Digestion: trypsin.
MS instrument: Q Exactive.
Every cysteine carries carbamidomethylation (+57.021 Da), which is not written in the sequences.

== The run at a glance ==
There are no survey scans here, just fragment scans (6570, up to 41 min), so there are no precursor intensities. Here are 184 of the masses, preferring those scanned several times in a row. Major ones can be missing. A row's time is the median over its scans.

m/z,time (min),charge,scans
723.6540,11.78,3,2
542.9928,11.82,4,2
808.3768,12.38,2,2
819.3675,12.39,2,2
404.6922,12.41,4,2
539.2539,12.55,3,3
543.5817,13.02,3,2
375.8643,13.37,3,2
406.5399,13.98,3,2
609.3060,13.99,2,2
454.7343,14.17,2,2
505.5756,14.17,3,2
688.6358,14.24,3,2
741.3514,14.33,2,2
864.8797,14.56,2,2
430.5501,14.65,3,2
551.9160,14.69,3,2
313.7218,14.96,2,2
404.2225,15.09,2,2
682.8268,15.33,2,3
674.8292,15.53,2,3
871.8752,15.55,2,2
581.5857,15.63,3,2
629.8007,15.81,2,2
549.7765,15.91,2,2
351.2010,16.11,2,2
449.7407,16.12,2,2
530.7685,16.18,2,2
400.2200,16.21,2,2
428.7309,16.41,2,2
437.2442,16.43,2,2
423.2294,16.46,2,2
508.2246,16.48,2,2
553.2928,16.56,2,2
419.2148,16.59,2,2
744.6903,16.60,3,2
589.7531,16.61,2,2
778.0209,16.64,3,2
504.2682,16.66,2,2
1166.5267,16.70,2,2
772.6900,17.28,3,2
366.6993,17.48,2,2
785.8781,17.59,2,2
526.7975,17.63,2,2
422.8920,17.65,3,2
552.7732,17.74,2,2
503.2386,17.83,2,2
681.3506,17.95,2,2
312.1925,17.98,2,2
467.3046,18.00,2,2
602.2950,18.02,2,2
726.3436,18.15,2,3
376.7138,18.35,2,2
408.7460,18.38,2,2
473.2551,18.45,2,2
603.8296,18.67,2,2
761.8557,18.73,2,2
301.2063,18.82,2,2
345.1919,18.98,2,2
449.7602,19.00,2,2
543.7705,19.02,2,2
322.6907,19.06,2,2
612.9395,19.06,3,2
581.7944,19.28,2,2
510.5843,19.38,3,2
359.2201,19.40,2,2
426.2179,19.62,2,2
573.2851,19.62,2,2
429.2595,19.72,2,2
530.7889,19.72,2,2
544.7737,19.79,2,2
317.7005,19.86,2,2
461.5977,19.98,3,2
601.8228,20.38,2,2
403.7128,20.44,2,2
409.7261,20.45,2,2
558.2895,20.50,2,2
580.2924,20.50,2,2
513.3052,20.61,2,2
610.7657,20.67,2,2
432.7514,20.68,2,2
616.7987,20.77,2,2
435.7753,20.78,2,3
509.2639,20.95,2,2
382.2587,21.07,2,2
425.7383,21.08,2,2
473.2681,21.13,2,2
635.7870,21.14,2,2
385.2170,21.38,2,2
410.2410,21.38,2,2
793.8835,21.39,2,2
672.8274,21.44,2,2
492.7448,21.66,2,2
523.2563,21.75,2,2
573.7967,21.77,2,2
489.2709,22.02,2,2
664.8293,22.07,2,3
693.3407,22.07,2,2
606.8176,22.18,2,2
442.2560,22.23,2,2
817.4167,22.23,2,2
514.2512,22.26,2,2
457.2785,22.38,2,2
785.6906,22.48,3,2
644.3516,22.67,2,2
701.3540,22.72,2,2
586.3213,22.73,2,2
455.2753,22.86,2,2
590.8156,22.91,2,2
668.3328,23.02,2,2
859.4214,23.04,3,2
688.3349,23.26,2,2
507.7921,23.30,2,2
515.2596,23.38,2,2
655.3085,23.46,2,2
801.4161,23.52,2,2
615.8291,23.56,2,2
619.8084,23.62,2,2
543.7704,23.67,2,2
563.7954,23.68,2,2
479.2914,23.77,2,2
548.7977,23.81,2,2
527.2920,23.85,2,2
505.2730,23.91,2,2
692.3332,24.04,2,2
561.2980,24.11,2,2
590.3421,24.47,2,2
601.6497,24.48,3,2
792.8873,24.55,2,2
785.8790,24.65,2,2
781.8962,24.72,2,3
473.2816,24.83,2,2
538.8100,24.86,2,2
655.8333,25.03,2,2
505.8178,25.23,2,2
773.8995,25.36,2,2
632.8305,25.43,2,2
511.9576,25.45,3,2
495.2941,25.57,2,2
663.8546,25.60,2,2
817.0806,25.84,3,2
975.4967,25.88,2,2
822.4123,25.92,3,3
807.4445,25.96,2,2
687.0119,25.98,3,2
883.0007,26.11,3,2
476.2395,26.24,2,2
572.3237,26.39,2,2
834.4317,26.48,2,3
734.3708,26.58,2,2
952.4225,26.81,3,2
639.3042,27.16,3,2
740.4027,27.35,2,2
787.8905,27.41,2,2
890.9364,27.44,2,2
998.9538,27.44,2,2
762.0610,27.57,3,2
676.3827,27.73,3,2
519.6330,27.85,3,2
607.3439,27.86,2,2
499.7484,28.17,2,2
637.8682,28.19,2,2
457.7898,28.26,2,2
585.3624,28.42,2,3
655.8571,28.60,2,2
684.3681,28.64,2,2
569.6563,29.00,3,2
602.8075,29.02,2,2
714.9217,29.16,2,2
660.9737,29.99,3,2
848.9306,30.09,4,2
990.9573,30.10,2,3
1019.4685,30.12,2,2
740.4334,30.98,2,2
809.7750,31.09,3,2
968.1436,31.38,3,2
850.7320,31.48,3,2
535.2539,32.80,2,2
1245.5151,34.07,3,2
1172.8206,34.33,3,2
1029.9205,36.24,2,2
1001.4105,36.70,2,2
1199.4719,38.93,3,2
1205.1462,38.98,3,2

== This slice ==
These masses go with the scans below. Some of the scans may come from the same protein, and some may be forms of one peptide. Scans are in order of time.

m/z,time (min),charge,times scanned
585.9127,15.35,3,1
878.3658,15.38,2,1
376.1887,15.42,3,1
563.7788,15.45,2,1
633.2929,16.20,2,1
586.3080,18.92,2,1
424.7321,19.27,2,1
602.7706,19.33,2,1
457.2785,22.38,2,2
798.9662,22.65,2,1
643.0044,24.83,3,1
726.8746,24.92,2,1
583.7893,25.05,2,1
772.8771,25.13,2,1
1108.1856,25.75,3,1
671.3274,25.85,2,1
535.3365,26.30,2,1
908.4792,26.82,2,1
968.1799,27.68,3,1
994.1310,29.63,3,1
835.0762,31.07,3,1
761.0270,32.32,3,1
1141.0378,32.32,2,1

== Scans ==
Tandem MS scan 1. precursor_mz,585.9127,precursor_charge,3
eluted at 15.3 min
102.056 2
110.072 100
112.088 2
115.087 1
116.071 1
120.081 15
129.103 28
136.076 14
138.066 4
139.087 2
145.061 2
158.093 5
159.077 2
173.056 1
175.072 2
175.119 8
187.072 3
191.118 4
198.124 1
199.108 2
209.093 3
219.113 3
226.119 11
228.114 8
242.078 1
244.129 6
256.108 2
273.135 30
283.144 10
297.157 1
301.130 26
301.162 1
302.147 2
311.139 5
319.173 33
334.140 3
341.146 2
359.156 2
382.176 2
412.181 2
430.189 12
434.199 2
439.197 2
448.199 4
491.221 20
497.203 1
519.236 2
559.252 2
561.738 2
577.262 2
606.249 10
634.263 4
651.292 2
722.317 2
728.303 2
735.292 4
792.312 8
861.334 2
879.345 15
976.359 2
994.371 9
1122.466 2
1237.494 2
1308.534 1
Best candidate: HYFADKDSGEDGDGSR, secure, 99%
Interpreted peaks: [(102.056, "E immonium"), (110.072, "H immonium"), (112.088, "R-17 immonium"), (120.081, "F immonium"), (136.076, "Y immonium"), (145.061, "internal-SG"), (158.093, "y1-17"), (159.077, "internal-AD-28"), (173.056, "internal-DG"), (175.119, "y1"), (187.072, "internal-AD"), (191.118, "internal-FA-28"), (209.093, "y4-17^2"), (219.113, "internal-FA"), (244.129, "internal-DK"), (273.135, "a2"), (283.144, "internal-YF-28"), (301.130, "b2"), (301.162, "y3-18"), (302.147, "y3-17"), (311.139, "internal-YF"), (319.173, "y3"), (334.140, "internal-FAD"), (359.156, "internal-DKD"), (382.176, "internal-YFA"), (430.189, "b3-18"), (434.199, "y4"), (439.197, "b7^2"), (448.199, "b3"), (491.221, "y5"), (497.203, "internal-YFAD"), (519.236, "b4"), (561.738, "y11^2"), (606.249, "y6"), (634.263, "b5"), (728.303, "y14^2"), (735.292, "y7"), (792.312, "y8"), (861.334, "y9-18"), (879.345, "y9"), (976.359, "y10-18"), (994.371, "y10"), (1122.466, "y11"), (1237.494, "y12"), (1308.534, "y13")]

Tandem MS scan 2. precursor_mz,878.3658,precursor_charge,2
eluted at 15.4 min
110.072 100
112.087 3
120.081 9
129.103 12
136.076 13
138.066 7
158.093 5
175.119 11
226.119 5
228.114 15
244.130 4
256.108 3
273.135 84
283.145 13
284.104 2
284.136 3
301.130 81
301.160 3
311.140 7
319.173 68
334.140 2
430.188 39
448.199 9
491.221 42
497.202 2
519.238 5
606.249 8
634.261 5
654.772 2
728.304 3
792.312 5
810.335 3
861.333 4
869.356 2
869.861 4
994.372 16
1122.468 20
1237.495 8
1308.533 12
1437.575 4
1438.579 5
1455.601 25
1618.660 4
Same neutral mass as scan 1, at another charge and at about the same time. The peaks in common include that scan's y5, y6, y8, y10, y11, y12, y13 and y14^2.
Best candidate: HYFADKDSGEDGDGSR, secure, 99%
Interpreted peaks: [(110.072, "H immonium"), (112.087, "R-17 immonium"), (120.081, "F immonium"), (136.076, "Y immonium"), (158.093, "y1-17"), (175.119, "y1"), (244.130, "internal-DK"), (273.135, "a2"), (283.145, "internal-YF-28"), (301.130, "b2"), (301.160, "y3-18"), (311.140, "internal-YF"), (319.173, "y3"), (334.140, "internal-FAD"), (430.188, "b3-18"), (448.199, "b3"), (491.221, "y5"), (497.202, "internal-YFAD"), (519.238, "b4"), (606.249, "y6"), (634.261, "b5"), (654.772, "y13^2"), (728.304, "y14^2"), (792.312, "y8"), (861.333, "y9-18"), (869.356, "parent-18^2"), (869.861, "parent-18^2 13C"), (994.372, "y10"), (1122.468, "y11"), (1237.495, "y12"), (1308.533, "y13"), (1438.579, "y14-17"), (1455.601, "y14"), (1618.660, "y15")]

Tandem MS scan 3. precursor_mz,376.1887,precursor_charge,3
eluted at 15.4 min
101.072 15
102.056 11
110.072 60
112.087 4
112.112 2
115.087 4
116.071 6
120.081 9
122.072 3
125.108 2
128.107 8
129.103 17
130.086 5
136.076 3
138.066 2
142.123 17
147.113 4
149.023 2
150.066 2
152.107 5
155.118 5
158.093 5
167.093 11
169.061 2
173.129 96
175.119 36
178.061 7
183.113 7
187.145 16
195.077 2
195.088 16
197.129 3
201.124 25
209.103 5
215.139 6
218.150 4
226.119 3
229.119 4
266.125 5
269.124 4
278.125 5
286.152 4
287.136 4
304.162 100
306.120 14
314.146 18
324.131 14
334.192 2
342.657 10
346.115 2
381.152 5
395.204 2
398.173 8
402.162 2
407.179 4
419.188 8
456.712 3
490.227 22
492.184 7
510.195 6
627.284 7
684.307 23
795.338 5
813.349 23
Best candidate: ITVEGHADER, secure, 99%
Interpreted peaks: [(102.056, "E immonium"), (110.072, "H immonium"), (112.087, "R-17 immonium"), (158.093, "y1-17"), (167.093, "internal-GH-28"), (173.129, "internal-TV-28"), (175.119, "y1"), (183.113, "internal-TV-18"), (187.145, "a2"), (195.088, "internal-GH"), (197.129, "b2-18"), (201.124, "internal-TV"), (209.103, "internal-HA"), (215.139, "b2"), (229.119, "internal-VE"), (266.125, "internal-GHA"), (286.152, "y2-18"), (287.136, "y2-17"), (304.162, "y2"), (306.120, "internal-EGH-18"), (314.146, "y5^2"), (324.131, "internal-EGH"), (342.657, "y6^2"), (381.152, "internal-GHAD"), (398.173, "y7-18^2"), (402.162, "y3-17"), (407.179, "y7^2"), (419.188, "y3"), (456.712, "y8^2"), (490.227, "y4"), (627.284, "y5"), (684.307, "y6"), (795.338, "y7-18"), (813.349, "y7")]

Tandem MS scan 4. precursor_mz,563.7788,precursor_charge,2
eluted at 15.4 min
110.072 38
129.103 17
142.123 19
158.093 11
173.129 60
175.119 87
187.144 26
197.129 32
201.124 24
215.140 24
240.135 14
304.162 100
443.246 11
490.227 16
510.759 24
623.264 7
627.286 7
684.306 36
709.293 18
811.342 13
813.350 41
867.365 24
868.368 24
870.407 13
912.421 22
The same neutral mass as scan 3, in a different charge state and at about the same time. Shared peaks include that scan's b2, y1, y2, y4, y5, y6 and y7.
Best candidate: ITVEGHADER, secure, 99%
Interpreted peaks: [(110.072, "H immonium"), (158.093, "y1-17"), (173.129, "internal-TV-28"), (175.119, "y1"), (187.144, "a2"), (197.129, "b2-18"), (201.124, "internal-TV"), (215.140, "b2"), (304.162, "y2"), (490.227, "y4"), (627.286, "y5"), (684.306, "y6"), (813.350, "y7"), (912.421, "y8")]

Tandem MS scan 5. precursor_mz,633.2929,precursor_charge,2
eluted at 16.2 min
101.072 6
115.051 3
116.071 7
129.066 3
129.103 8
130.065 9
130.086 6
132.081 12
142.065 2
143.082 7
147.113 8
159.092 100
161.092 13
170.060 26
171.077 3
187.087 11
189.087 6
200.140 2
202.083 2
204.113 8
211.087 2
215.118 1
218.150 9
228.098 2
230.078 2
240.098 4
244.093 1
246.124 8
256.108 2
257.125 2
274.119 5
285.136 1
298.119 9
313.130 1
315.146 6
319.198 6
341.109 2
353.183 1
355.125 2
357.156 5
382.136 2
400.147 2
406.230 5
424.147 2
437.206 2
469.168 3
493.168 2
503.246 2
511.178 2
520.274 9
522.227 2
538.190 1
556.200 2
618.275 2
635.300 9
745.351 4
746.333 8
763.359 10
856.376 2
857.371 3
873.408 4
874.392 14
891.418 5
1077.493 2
Best candidate: TSWQQDNSTAK, secure, 99%
Interpreted peaks: [(101.072, "Q immonium"), (129.103, "y1-18"), (130.086, "y1-17"), (147.113, "y1"), (159.092, "W immonium"), (161.092, "a2"), (171.077, "b2-18"), (189.087, "b2"), (200.140, "y2-18"), (202.083, "internal-NS"), (218.150, "y2"), (230.078, "internal-DN"), (244.093, "internal-QD"), (246.124, "internal-SW-28"), (256.108, "internal-SW-18"), (257.125, "internal-QQ"), (274.119, "internal-SW"), (315.146, "internal-WQ"), (319.198, "y3"), (357.156, "b3-18"), (406.230, "y4"), (437.206, "y8-18^2"), (503.246, "y5-17"), (520.274, "y5"), (618.275, "y6-17"), (635.300, "y6"), (745.351, "y7-18"), (746.333, "y7-17"), (763.359, "y7"), (873.408, "y8-18"), (874.392, "y8-17"), (891.418, "y8"), (1077.493, "y9")]

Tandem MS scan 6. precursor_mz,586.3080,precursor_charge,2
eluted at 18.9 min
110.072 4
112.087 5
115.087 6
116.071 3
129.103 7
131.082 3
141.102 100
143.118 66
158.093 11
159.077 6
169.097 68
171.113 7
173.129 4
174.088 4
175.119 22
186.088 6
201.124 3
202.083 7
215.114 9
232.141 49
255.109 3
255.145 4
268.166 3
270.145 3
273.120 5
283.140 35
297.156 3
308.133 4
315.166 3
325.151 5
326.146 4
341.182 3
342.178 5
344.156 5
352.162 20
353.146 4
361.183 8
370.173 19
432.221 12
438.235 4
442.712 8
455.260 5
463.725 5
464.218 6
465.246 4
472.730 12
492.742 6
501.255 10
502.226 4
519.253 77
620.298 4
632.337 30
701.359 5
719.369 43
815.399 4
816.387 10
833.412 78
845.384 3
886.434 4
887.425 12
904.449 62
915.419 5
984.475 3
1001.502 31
Best candidate: GIPANSISAEGR, secure, 99%
Interpreted peaks: [(112.087, "R-17 immonium"), (131.082, "internal-SA-28"), (141.102, "internal-PA-28"), (143.118, "a2"), (158.093, "y1-17"), (159.077, "internal-SA"), (169.097, "internal-PA"), (171.113, "b2"), (173.129, "internal-SI-28"), (174.088, "internal-NS-28"), (175.119, "y1"), (186.088, "internal-AN"), (201.124, "internal-SI"), (202.083, "internal-NS"), (215.114, "y2-17"), (232.141, "y2"), (255.109, "internal-ANS-18"), (268.166, "b3"), (273.120, "internal-ANS"), (283.140, "internal-PAN"), (297.156, "internal-NSI-18"), (315.166, "internal-NSI"), (344.156, "y3-17"), (361.183, "y3"), (370.173, "internal-PANS"), (432.221, "y4"), (492.742, "y10-17^2"), (501.255, "y10^2"), (502.226, "y5-17"), (519.253, "y5"), (632.337, "y6"), (701.359, "y7-18"), (719.369, "y7"), (815.399, "y8-18"), (816.387, "y8-17"), (833.412, "y8"), (886.434, "y9-18"), (887.425, "y9-17"), (904.449, "y9"), (984.475, "y10-17"), (1001.502, "y10")]

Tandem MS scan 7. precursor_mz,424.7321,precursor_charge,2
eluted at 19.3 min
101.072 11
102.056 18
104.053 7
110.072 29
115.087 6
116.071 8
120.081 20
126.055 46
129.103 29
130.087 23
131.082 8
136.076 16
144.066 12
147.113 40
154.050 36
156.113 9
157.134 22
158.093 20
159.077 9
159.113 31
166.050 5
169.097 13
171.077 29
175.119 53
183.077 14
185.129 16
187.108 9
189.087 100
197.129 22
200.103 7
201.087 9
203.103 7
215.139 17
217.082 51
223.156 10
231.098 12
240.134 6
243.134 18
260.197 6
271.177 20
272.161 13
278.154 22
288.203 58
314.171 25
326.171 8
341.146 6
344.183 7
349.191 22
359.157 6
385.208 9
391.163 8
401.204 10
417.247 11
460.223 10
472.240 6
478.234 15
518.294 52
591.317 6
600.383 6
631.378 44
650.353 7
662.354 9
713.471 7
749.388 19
Best candidate: VSAIEAMK, secure, 99%
Interpreted peaks: [(102.056, "E immonium"), (104.053, "M immonium"), (129.103, "y1-18"), (130.087, "y1-17"), (147.113, "y1"), (159.113, "a2"), (169.097, "b2-18"), (187.108, "b2"), (240.134, "b3-18"), (278.154, "y2"), (349.191, "y3"), (460.223, "y4-18"), (478.234, "y4"), (591.317, "y5"), (662.354, "y6"), (749.388, "y7")]

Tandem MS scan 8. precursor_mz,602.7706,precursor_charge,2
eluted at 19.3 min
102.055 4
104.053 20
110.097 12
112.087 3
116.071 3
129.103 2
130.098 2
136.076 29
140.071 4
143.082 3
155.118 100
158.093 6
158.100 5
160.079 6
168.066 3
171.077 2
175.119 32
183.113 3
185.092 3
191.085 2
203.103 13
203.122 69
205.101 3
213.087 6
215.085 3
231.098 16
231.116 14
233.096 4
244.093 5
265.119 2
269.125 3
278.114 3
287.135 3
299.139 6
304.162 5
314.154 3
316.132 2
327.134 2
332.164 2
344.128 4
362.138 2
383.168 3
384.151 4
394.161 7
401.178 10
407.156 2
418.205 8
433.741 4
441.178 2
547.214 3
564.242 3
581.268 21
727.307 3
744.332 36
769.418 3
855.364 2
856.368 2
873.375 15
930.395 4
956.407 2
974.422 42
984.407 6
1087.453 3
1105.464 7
Best candidate: VMTEYYNER, secure, 99%
Interpreted peaks: [(102.055, "E immonium"), (104.053, "M immonium"), (112.087, "R-17 immonium"), (136.076, "Y immonium"), (158.093, "y1-17"), (175.119, "y1"), (203.103, "internal-TE-28"), (203.122, "a2"), (205.101, "internal-MT-28"), (213.087, "internal-TE-18"), (215.085, "internal-MT-18"), (231.098, "internal-TE"), (231.116, "b2"), (233.096, "internal-MT"), (244.093, "internal-NE"), (278.114, "internal-YN"), (287.135, "y2-17"), (299.139, "internal-YY-28"), (304.162, "y2"), (314.154, "b3-18"), (327.134, "internal-YY"), (332.164, "b3"), (344.128, "internal-MTE-18"), (362.138, "internal-MTE"), (394.161, "internal-TEY"), (401.178, "y3-17"), (407.156, "internal-YNE"), (418.205, "y3"), (441.178, "internal-YYN"), (564.242, "y4-17"), (581.268, "y4"), (727.307, "y5-17"), (744.332, "y5"), (855.364, "y6-18"), (856.368, "y6-18 13C"), (873.375, "y6"), (956.407, "y7-18"), (974.422, "y7"), (1087.453, "y8-18"), (1105.464, "y8")]

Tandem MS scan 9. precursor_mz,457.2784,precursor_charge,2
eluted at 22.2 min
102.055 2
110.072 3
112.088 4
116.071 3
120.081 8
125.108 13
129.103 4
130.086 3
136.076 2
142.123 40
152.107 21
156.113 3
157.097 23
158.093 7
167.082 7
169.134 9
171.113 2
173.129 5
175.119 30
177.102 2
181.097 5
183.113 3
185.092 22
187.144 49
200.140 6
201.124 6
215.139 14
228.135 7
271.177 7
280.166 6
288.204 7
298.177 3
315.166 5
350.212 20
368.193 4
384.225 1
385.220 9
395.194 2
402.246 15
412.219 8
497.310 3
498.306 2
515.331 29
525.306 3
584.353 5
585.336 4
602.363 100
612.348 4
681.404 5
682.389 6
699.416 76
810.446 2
Best candidate: LTPSLNLR, secure, 99%
Interpreted peaks: [(112.088, "R-17 immonium"), (157.097, "internal-PS-28"), (158.093, "y1-17"), (167.082, "internal-PS-18"), (173.129, "internal-SL-28"), (175.119, "y1"), (183.113, "internal-SL-18"), (185.092, "internal-PS"), (187.144, "a2"), (200.140, "internal-LN-28"), (201.124, "internal-SL"), (215.139, "b2"), (228.135, "internal-LN"), (271.177, "y2-17"), (280.166, "internal-PSL-18"), (288.204, "y2"), (298.177, "internal-PSL"), (315.166, "internal-SLN"), (350.212, "y6^2"), (385.220, "y3-17"), (402.246, "y3"), (412.219, "internal-PSLN"), (498.306, "y4-17"), (515.331, "y4"), (525.306, "internal-PSLNL"), (584.353, "y5-18"), (585.336, "y5-17"), (602.363, "y5"), (681.404, "y6-18"), (682.389, "y6-17"), (699.416, "y6")]

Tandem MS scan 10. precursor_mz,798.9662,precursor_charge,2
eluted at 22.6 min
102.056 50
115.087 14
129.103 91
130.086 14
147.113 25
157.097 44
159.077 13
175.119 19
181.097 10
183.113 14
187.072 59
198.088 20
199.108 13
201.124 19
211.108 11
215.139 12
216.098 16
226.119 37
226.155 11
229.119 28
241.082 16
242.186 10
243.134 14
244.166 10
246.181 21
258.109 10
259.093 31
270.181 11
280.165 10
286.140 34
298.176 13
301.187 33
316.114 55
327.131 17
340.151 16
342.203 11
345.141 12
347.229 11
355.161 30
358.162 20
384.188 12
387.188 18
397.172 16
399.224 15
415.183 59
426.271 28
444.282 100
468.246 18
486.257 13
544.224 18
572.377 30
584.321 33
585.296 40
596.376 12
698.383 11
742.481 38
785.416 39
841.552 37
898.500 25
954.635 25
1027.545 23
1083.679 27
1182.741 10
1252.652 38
Best candidate: VGEEVEIVGIKPTVK, secure, 99%
Interpreted peaks: [(102.056, "E immonium"), (129.103, "a2"), (130.086, "y1-17"), (147.113, "y1"), (157.097, "b2"), (246.181, "y2"), (270.181, "internal-IVG"), (280.165, "internal-PTV-18"), (286.140, "b3"), (298.176, "internal-PTV"), (316.114, "internal-GEE"), (340.151, "internal-EEV-18"), (342.203, "internal-VEI"), (347.229, "y3"), (358.162, "internal-EEV"), (387.188, "a4"), (397.172, "b4-18"), (399.224, "internal-EIVG"), (415.183, "b4"), (426.271, "y4-18"), (444.282, "y4"), (572.377, "y5"), (742.481, "y7"), (841.552, "y8"), (954.635, "y9"), (1083.679, "y10"), (1182.741, "y11")]

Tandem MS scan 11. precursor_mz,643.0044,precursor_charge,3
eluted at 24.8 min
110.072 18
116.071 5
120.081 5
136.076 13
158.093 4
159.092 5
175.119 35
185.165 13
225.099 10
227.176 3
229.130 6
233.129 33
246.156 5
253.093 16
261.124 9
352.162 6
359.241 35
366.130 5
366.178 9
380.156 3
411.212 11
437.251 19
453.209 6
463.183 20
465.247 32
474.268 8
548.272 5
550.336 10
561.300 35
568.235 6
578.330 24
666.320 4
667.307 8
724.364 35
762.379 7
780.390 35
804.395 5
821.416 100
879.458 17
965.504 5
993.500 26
Best candidate: IVDHISDVNLPYSDIAR, secure, 99%
Interpreted peaks: [(110.072, "H immonium"), (136.076, "Y immonium"), (158.093, "y1-17"), (175.119, "y1"), (185.165, "a2"), (225.099, "internal-DH-28"), (229.130, "y2-17"), (233.129, "b4^2"), (246.156, "y2"), (253.093, "internal-DH"), (261.124, "internal-PY"), (352.162, "internal-VDH"), (359.241, "y3"), (366.130, "internal-YSD"), (366.178, "internal-DHI"), (411.212, "y7^2"), (437.251, "a4"), (453.209, "internal-DHIS"), (463.183, "internal-PYSD"), (465.247, "b4"), (474.268, "y4"), (550.336, "a5"), (561.300, "y5"), (578.330, "b5"), (724.364, "y6"), (762.379, "b7-18"), (780.390, "b7"), (804.395, "y7-17"), (821.416, "y7"), (879.458, "b8"), (965.504, "a9"), (993.500, "b9")]

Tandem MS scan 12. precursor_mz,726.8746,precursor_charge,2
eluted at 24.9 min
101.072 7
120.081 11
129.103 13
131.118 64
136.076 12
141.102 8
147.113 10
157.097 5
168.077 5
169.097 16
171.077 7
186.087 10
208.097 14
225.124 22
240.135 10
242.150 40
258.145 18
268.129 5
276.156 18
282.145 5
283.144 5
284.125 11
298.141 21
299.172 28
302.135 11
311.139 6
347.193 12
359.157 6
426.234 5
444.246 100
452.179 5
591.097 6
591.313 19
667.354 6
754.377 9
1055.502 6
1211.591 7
Best candidate: LQGVDSVYFPAEK, secure, 99%
Interpreted peaks: [(101.072, "Q immonium"), (120.081, "F immonium"), (129.103, "y1-18"), (136.076, "Y immonium"), (141.102, "internal-PA-28"), (147.113, "y1"), (157.097, "internal-GV"), (169.097, "internal-PA"), (186.087, "internal-QG"), (225.124, "b2-17"), (242.150, "b2"), (258.145, "y2-18"), (276.156, "y2"), (282.145, "b3-17"), (283.144, "internal-YF-28"), (284.125, "internal-VDS-18"), (298.141, "internal-PAE"), (299.172, "b3"), (302.135, "internal-VDS"), (311.139, "internal-YF"), (347.193, "y3"), (359.157, "internal-GVDS"), (426.234, "y4-18"), (444.246, "y4"), (591.313, "y5"), (754.377, "y6"), (1055.502, "y9"), (1211.591, "y11")]

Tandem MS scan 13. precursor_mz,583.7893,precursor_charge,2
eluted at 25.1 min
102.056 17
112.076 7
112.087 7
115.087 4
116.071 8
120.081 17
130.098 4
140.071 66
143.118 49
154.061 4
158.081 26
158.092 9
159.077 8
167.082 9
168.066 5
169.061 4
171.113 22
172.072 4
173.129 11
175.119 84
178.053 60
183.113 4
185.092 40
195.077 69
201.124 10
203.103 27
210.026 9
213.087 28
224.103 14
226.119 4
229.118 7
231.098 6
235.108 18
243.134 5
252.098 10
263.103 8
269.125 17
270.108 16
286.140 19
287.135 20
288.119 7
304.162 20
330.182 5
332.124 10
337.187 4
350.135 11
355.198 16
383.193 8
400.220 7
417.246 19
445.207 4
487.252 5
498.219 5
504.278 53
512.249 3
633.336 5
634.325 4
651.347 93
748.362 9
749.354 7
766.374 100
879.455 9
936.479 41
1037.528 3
Best candidate: ETGLDFSIER, secure, 99%
Interpreted peaks: [(102.056, "a1"), (112.087, "R-17 immonium"), (120.081, "F immonium"), (143.118, "internal-GL-28"), (158.092, "y1-17"), (159.077, "internal-TG"), (171.113, "internal-GL"), (173.129, "internal-SI-28"), (175.119, "y1"), (183.113, "internal-SI-18"), (201.124, "internal-SI"), (203.103, "a2"), (213.087, "b2-18"), (229.118, "internal-LD"), (231.098, "b2"), (235.108, "internal-FS"), (243.134, "internal-IE"), (263.103, "internal-DF"), (270.108, "b3-18"), (286.140, "internal-GLD"), (287.135, "y2-17"), (288.119, "b3"), (304.162, "y2"), (332.124, "internal-DFS-18"), (350.135, "internal-DFS"), (383.193, "b4-18"), (400.220, "y3-17"), (417.246, "y3"), (487.252, "y4-17"), (498.219, "b5-18"), (504.278, "y4"), (633.336, "y5-18"), (634.325, "y5-17"), (651.347, "y5"), (748.362, "y6-18"), (749.354, "y6-17"), (766.374, "y6"), (879.455, "y7"), (936.479, "y8"), (1037.528, "y9")]

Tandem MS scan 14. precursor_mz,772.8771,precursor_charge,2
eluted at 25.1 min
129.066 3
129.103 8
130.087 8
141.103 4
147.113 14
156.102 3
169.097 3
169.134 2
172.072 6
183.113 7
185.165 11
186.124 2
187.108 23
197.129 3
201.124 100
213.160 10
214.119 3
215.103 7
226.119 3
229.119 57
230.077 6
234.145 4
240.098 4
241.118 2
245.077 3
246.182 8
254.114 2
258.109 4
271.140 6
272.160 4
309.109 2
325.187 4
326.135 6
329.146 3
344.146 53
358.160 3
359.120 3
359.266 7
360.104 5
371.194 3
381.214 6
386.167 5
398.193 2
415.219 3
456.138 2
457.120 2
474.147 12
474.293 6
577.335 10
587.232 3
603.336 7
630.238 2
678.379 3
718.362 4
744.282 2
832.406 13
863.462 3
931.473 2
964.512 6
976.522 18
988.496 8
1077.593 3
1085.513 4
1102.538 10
Best candidate: DLDVNGVNDEDLVK, secure, 99%
Interpreted peaks: [(129.103, "y1-18"), (130.087, "y1-17"), (147.113, "y1"), (172.072, "internal-NG"), (185.165, "internal-LV-28"), (186.124, "internal-VN-28"), (187.108, "internal-DV-28"), (201.124, "a2"), (213.160, "internal-LV"), (214.119, "internal-VN"), (215.103, "internal-DV"), (229.119, "b2"), (230.077, "internal-ND"), (245.077, "internal-DE"), (246.182, "y2"), (271.140, "internal-VNG"), (326.135, "b3-18"), (329.146, "internal-DVN"), (344.146, "b3"), (358.160, "internal-EDL"), (359.120, "internal-NDE"), (359.266, "y3"), (360.104, "internal-DED"), (386.167, "internal-DVNG"), (474.147, "internal-NDED"), (474.293, "y4"), (603.336, "y5"), (718.362, "y6"), (832.406, "y7"), (931.473, "y8"), (988.496, "y9"), (1085.513, "y10-17"), (1102.538, "y10")]

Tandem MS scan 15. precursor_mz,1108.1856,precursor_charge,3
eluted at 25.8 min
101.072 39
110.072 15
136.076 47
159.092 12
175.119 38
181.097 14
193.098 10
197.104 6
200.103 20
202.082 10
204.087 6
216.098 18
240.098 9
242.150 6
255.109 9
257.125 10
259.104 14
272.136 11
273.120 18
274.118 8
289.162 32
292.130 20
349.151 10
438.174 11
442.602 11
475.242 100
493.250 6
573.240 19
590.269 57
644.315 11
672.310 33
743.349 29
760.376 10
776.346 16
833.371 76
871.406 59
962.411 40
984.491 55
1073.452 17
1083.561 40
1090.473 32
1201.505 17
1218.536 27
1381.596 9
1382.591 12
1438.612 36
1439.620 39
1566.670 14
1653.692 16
Best candidate: YQSHGVAQIVSNGSQLSQGYQQEGWDWNR, secure, 99%
Interpreted peaks: [(101.072, "Q immonium"), (110.072, "H immonium"), (136.076, "Y immonium"), (159.092, "W immonium"), (175.119, "y1"), (200.103, "internal-AQ"), (202.082, "internal-SN"), (216.098, "internal-QS"), (242.150, "internal-QI"), (255.109, "internal-GSQ-18"), (257.125, "internal-QQ"), (259.104, "internal-SNG"), (272.136, "y2-17"), (273.120, "internal-GSQ"), (274.118, "b2-18"), (289.162, "y2"), (292.130, "b2"), (349.151, "internal-QGY"), (475.242, "y3"), (573.240, "b5"), (590.269, "y4"), (644.315, "a6"), (672.310, "b6"), (743.349, "b7"), (776.346, "y5"), (833.371, "y6"), (871.406, "b8"), (962.411, "y7"), (984.491, "b9"), (1073.452, "y8-17"), (1083.561, "b10"), (1090.473, "y8"), (1201.505, "y9-17"), (1218.536, "y9"), (1381.596, "y10"), (1382.591, "y10 13C"), (1438.612, "y11"), (1439.620, "y11 13C"), (1566.670, "y12"), (1653.692, "y13")]

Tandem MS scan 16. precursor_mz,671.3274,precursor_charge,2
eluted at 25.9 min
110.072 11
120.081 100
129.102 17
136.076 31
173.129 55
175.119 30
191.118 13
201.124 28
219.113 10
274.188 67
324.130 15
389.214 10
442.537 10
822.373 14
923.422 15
Best candidate: SLFATGNFDDVR, secure, 99%
Interpreted peaks: [(120.081, "F immonium"), (173.129, "a2"), (175.119, "y1"), (191.118, "internal-FA-28"), (201.124, "b2"), (219.113, "internal-FA"), (274.188, "y2"), (389.214, "y3"), (822.373, "y7"), (923.422, "y8")]

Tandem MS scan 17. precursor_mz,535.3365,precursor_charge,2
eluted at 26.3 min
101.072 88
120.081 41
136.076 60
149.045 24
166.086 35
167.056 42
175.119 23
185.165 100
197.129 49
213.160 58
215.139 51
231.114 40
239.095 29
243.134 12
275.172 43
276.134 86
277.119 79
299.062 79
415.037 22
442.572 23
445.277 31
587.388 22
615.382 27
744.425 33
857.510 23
Best candidate: VLLEGLGIGAK, secure, 99%
Interpreted peaks: [(185.165, "a2"), (213.160, "b2"), (275.172, "y3"), (445.277, "y5"), (615.382, "y7"), (744.425, "y8"), (857.510, "y9")]

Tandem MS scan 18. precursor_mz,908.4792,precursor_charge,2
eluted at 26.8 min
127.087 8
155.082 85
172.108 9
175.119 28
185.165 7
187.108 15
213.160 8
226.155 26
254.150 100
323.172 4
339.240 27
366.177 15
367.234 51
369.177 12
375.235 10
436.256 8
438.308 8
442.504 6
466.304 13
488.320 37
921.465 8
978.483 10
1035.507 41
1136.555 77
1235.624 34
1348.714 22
Best candidate: DVPGVLVTGGGSSSDISIR, secure, 99%
Interpreted peaks: [(127.087, "internal-PG-28"), (155.082, "internal-PG"), (175.119, "y1"), (185.165, "internal-VL-28"), (187.108, "a2"), (213.160, "internal-VL"), (254.150, "internal-VPG"), (367.234, "internal-PGVL"), (369.177, "b4"), (375.235, "y3"), (466.304, "internal-PGVLV"), (488.320, "y4"), (921.465, "y9"), (978.483, "y10"), (1035.507, "y11"), (1136.555, "y12"), (1235.624, "y13"), (1348.714, "y14")]

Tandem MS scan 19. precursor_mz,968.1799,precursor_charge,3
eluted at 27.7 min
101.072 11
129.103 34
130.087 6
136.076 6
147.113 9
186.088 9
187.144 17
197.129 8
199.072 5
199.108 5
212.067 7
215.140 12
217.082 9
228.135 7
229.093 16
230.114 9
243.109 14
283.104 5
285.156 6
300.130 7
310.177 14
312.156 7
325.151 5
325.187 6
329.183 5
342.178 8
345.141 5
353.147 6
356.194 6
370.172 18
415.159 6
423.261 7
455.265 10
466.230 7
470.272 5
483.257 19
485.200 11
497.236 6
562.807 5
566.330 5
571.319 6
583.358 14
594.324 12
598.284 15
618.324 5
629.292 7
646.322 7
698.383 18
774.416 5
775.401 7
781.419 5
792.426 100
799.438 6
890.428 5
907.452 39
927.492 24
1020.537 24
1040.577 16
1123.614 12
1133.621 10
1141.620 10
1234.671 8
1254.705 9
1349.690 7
Best candidate: KVNQLDTQLTLNNADTLIDPTGNLYK, secure, 99%
Interpreted peaks: [(101.072, "Q immonium"), (129.103, "y1-18"), (130.087, "y1-17"), (136.076, "Y immonium"), (147.113, "y1"), (186.088, "internal-NA"), (187.144, "internal-LT-28"), (197.129, "internal-LT-18"), (199.072, "internal-DT-18"), (199.108, "internal-PT"), (215.140, "internal-LT"), (217.082, "internal-DT"), (228.135, "internal-LN"), (229.093, "internal-NN"), (230.114, "internal-TQ"), (243.109, "internal-NQ"), (285.156, "internal-GNL"), (300.130, "internal-NNA"), (310.177, "y2"), (325.187, "b3-17"), (329.183, "internal-TLN"), (342.178, "internal-VNQ"), (345.141, "internal-DTQ"), (356.194, "internal-NQL"), (370.172, "internal-PTGN"), (415.159, "internal-NNAD"), (423.261, "y3"), (455.265, "internal-VNQL"), (470.272, "b4"), (483.257, "internal-PTGNL"), (562.807, "b10-17^2"), (566.330, "b5-17"), (571.319, "b10^2"), (583.358, "b5"), (594.324, "y5"), (646.322, "internal-PTGNLY"), (698.383, "b6"), (774.416, "y7-18"), (775.401, "y7-17"), (781.419, "b7-18"), (792.426, "y7"), (799.438, "b7"), (890.428, "y8-17"), (907.452, "y8"), (927.492, "b8"), (1020.537, "y9"), (1040.577, "b9"), (1123.614, "b10-18"), (1133.621, "y10"), (1141.620, "b10"), (1234.671, "y11"), (1254.705, "b11"), (1349.690, "y12")]

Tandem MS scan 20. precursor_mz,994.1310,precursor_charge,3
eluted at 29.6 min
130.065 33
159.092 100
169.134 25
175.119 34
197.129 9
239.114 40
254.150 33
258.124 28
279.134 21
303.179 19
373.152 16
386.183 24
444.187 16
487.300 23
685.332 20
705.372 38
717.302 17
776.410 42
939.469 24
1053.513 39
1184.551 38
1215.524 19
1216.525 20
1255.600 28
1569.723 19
Best candidate: THFEGINAESEPVGAWAMNYASMAIQR, secure, 99%
Interpreted peaks: [(159.092, "W immonium"), (169.134, "internal-PV-28"), (175.119, "y1"), (197.129, "internal-PV"), (239.114, "b2"), (254.150, "internal-PVG"), (258.124, "internal-AW"), (303.179, "y2"), (386.183, "b3"), (487.300, "y4"), (685.332, "b6"), (705.372, "y6"), (776.410, "y7"), (939.469, "y8"), (1053.513, "y9"), (1184.551, "y10"), (1215.524, "b11"), (1216.525, "b11 13C"), (1255.600, "y11"), (1569.723, "y14")]

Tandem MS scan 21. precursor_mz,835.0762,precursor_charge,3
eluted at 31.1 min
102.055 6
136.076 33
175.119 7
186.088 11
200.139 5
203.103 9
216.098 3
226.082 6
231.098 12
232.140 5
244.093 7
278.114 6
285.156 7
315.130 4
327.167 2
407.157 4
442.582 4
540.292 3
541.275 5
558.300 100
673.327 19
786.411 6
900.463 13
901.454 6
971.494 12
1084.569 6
Best candidate: TEGQEALNGLYNELANIDPTQGR, probable, 90%
Interpreted peaks: [(102.055, "E immonium"), (136.076, "Y immonium"), (175.119, "y1"), (186.088, "internal-GQ"), (203.103, "a2"), (216.098, "internal-NE-28"), (226.082, "internal-NE-18"), (231.098, "b2"), (232.140, "y2"), (244.093, "internal-NE"), (278.114, "internal-YN"), (285.156, "internal-LNG"), (315.130, "internal-EGQ"), (327.167, "internal-PTQ"), (407.157, "internal-YNE"), (540.292, "y5-18"), (541.275, "y5-17"), (558.300, "y5"), (673.327, "y6"), (786.411, "y7"), (971.494, "y9"), (1084.569, "y10")]

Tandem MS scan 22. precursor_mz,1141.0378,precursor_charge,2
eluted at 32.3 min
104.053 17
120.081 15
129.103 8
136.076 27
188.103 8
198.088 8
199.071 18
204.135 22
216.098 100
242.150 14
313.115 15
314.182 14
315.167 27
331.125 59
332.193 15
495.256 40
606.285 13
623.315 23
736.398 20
Best candidate: NTDMFGYVDGLNFALQYQGK, probable, 90%
Interpreted peaks: [(104.053, "M immonium"), (120.081, "F immonium"), (129.103, "y1-18"), (136.076, "Y immonium"), (188.103, "a2"), (198.088, "b2-18"), (199.071, "b2-17"), (204.135, "y2"), (216.098, "b2"), (242.150, "internal-LQ"), (313.115, "b3-18"), (314.182, "y3-18"), (315.167, "y3-17"), (331.125, "b3"), (332.193, "y3"), (495.256, "y4"), (606.285, "y5-17"), (623.315, "y5"), (736.398, "y6")]

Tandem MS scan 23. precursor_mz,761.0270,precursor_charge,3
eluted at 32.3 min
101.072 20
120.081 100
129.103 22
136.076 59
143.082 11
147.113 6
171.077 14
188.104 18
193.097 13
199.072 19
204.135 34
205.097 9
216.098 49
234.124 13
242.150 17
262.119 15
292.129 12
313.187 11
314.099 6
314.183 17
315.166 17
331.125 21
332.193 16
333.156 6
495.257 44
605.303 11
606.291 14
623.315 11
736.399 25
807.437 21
Same neutral mass as scan 22, at another charge and at about the same time. Shared peaks include scan 22's b2, b3, y2, y3, y4, y5 and y6.
Best candidate: NTDMFGYVDGLNFALQYQGK, probable, 90%
Interpreted peaks: [(101.072, "Q immonium"), (120.081, "F immonium"), (129.103, "y1-18"), (136.076, "Y immonium"), (147.113, "y1"), (188.104, "a2"), (199.072, "b2-17"), (204.135, "y2"), (205.097, "internal-FG"), (216.098, "b2"), (234.124, "internal-NF-28"), (242.150, "internal-LQ"), (262.119, "internal-NF"), (292.129, "internal-QY"), (313.187, "internal-ALQ"), (314.099, "b3-17"), (314.183, "y3-18"), (315.166, "y3-17"), (331.125, "b3"), (332.193, "y3"), (333.156, "internal-NFA"), (495.257, "y4"), (606.291, "y5-17"), (623.315, "y5"), (736.399, "y6"), (807.437, "y7")]

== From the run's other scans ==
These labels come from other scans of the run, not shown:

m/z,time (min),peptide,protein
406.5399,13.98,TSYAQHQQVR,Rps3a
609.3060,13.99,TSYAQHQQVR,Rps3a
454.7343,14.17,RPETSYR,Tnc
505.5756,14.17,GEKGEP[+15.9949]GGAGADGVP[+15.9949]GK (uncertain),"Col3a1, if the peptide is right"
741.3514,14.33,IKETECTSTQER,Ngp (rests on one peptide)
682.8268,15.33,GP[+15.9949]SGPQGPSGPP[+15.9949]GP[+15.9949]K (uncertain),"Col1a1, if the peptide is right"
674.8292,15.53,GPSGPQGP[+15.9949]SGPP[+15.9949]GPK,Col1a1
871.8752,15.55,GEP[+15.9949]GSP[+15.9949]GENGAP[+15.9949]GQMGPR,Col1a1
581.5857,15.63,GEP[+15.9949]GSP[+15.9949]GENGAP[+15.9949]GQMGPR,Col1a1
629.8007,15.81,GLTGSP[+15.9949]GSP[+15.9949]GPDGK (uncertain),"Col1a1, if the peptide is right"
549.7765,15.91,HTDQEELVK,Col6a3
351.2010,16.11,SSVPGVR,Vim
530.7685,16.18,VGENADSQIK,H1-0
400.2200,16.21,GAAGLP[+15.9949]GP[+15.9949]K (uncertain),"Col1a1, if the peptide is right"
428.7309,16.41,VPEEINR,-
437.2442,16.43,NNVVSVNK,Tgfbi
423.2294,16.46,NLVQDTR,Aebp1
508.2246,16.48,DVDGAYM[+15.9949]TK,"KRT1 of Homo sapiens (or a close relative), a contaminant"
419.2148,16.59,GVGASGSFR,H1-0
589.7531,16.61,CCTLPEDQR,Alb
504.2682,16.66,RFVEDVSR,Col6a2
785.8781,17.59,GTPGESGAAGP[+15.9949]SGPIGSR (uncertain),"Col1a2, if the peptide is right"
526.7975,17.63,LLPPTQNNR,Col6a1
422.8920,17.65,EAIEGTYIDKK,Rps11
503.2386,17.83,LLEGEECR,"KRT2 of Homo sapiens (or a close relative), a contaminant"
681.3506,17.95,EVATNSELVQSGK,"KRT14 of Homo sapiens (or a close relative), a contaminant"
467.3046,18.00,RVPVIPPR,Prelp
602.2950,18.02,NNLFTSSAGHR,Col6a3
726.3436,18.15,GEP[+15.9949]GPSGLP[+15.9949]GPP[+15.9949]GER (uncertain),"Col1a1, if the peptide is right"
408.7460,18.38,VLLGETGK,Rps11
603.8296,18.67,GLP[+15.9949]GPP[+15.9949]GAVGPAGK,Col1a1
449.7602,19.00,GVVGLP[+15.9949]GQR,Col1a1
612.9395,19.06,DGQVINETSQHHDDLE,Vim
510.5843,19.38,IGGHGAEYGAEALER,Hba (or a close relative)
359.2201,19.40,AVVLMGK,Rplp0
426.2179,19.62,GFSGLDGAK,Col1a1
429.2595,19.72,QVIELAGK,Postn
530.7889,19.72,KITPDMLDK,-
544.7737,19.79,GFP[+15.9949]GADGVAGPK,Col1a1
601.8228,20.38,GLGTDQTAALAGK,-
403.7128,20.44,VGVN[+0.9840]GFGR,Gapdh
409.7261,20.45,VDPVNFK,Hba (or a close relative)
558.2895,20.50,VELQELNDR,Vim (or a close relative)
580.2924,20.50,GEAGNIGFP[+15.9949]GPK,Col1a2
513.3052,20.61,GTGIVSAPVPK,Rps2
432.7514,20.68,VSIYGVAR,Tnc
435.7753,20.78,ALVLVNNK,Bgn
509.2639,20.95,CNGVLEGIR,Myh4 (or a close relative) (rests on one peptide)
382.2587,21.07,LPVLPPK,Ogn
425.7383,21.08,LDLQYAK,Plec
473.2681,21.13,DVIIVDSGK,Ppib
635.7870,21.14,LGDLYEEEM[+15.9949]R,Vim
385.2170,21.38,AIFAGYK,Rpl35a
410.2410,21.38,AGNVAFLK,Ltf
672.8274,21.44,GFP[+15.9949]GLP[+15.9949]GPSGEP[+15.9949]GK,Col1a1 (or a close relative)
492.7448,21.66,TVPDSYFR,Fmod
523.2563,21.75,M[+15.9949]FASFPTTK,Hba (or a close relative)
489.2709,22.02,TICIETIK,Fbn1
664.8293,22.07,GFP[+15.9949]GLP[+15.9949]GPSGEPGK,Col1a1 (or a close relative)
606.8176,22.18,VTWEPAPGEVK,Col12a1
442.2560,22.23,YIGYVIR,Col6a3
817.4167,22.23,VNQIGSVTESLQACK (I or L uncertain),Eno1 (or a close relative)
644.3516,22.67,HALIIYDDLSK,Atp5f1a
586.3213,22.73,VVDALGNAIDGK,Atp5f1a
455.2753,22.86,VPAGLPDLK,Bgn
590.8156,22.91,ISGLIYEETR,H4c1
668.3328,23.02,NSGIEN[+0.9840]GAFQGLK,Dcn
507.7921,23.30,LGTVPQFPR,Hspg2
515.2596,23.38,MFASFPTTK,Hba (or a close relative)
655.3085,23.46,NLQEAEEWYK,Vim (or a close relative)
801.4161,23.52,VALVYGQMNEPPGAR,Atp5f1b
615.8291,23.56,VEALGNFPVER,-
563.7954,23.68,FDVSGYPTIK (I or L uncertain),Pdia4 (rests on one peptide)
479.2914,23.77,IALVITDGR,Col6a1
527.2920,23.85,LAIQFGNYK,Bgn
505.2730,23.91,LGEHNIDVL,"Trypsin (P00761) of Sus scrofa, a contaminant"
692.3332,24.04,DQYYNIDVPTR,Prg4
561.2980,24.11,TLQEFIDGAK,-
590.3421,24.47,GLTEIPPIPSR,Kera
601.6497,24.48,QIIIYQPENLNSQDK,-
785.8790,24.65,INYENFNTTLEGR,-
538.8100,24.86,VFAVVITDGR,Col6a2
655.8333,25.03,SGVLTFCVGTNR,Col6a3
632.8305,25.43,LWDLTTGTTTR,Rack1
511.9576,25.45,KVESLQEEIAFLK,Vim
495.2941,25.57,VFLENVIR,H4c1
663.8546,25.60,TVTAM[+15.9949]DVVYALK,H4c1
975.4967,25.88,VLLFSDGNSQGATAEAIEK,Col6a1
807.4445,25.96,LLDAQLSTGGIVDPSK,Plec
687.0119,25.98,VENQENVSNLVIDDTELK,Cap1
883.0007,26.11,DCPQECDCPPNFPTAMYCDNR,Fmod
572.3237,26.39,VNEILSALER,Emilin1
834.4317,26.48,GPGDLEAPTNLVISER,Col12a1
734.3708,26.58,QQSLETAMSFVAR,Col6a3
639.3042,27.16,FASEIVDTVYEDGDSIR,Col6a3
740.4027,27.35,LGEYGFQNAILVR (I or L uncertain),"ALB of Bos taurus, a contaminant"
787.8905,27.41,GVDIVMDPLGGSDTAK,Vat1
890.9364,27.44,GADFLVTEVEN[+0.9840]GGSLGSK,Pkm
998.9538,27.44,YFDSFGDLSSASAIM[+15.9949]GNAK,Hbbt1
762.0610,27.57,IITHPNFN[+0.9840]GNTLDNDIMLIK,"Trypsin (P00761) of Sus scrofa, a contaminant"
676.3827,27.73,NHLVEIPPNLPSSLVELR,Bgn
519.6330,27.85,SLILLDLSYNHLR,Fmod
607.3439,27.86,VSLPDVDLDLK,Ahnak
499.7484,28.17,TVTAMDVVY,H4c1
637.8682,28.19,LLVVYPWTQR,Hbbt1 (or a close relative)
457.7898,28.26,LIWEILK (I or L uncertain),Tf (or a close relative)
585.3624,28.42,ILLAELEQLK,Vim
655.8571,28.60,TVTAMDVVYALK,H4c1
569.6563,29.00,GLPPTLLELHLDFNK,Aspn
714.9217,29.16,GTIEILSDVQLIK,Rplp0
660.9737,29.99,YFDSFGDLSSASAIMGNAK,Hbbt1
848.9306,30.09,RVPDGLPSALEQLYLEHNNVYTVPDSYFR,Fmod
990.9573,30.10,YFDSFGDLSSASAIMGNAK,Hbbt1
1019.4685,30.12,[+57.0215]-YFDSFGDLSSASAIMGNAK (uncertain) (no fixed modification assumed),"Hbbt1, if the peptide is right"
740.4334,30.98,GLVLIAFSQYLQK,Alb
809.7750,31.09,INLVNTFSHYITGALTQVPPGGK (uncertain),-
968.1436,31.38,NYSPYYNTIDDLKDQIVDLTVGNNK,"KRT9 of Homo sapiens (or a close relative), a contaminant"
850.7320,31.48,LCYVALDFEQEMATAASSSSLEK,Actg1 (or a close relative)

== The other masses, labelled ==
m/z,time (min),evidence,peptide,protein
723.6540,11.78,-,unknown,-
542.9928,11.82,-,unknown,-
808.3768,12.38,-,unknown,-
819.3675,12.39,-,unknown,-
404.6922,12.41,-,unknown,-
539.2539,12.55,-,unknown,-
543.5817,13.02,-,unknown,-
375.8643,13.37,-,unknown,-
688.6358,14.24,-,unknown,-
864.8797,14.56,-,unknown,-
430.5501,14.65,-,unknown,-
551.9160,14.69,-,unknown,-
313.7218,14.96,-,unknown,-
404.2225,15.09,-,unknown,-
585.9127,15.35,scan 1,HYFADKDSGEDGDGSR,-
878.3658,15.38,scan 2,HYFADKDSGEDGDGSR,-
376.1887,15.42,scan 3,ITVEGHADER,-
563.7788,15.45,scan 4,ITVEGHADER,-
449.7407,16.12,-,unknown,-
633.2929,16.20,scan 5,TSWQQDNSTAK,-
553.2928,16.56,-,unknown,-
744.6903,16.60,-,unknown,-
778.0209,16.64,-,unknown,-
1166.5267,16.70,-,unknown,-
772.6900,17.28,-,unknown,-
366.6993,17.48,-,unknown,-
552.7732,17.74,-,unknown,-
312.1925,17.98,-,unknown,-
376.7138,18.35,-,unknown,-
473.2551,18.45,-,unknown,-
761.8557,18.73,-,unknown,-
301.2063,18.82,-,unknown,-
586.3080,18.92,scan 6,GIPANSISAEGR,-
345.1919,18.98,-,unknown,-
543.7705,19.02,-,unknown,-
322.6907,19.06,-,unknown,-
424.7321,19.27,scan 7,VSAIEAMK,-
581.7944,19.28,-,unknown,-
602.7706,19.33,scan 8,VMTEYYNER,-
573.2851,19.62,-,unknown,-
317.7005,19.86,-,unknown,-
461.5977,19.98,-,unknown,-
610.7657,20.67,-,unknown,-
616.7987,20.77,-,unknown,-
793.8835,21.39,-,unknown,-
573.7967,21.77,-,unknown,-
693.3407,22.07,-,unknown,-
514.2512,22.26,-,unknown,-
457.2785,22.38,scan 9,LTPSLNLR,-
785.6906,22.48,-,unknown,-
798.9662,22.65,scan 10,VGEEVEIVGIKPTVK,-
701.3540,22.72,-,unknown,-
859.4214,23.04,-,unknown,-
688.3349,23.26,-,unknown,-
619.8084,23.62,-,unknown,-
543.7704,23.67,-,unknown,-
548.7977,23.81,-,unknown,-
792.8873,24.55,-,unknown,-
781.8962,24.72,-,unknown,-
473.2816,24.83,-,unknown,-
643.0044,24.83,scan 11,IVDHISDVNLPYSDIAR,-
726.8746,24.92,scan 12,LQGVDSVYFPAEK,-
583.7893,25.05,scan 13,ETGLDFSIER,-
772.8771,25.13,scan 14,DLDVNGVNDEDLVK,-
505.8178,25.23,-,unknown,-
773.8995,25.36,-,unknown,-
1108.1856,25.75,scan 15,YQSHGVAQIVSNGSQLSQGYQQEGWDWNR,-
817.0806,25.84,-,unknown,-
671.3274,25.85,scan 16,SLFATGNFDDVR,-
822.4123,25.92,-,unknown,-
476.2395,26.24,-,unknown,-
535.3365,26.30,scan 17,VLLEGLGIGAK,-
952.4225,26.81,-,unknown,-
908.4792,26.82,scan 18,DVPGVLVTGGGSSSDISIR,-
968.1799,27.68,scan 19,KVNQLDTQLTLNNADTLIDPTGNLYK,-
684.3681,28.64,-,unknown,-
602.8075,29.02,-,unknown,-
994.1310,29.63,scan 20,THFEGINAESEPVGAWAMNYASMAIQR,-
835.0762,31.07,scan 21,TEGQEALNGLYNELANIDPTQGR,-
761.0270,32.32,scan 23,NTDMFGYVDGLNFALQYQGK,-
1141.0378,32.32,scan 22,NTDMFGYVDGLNFALQYQGK,-
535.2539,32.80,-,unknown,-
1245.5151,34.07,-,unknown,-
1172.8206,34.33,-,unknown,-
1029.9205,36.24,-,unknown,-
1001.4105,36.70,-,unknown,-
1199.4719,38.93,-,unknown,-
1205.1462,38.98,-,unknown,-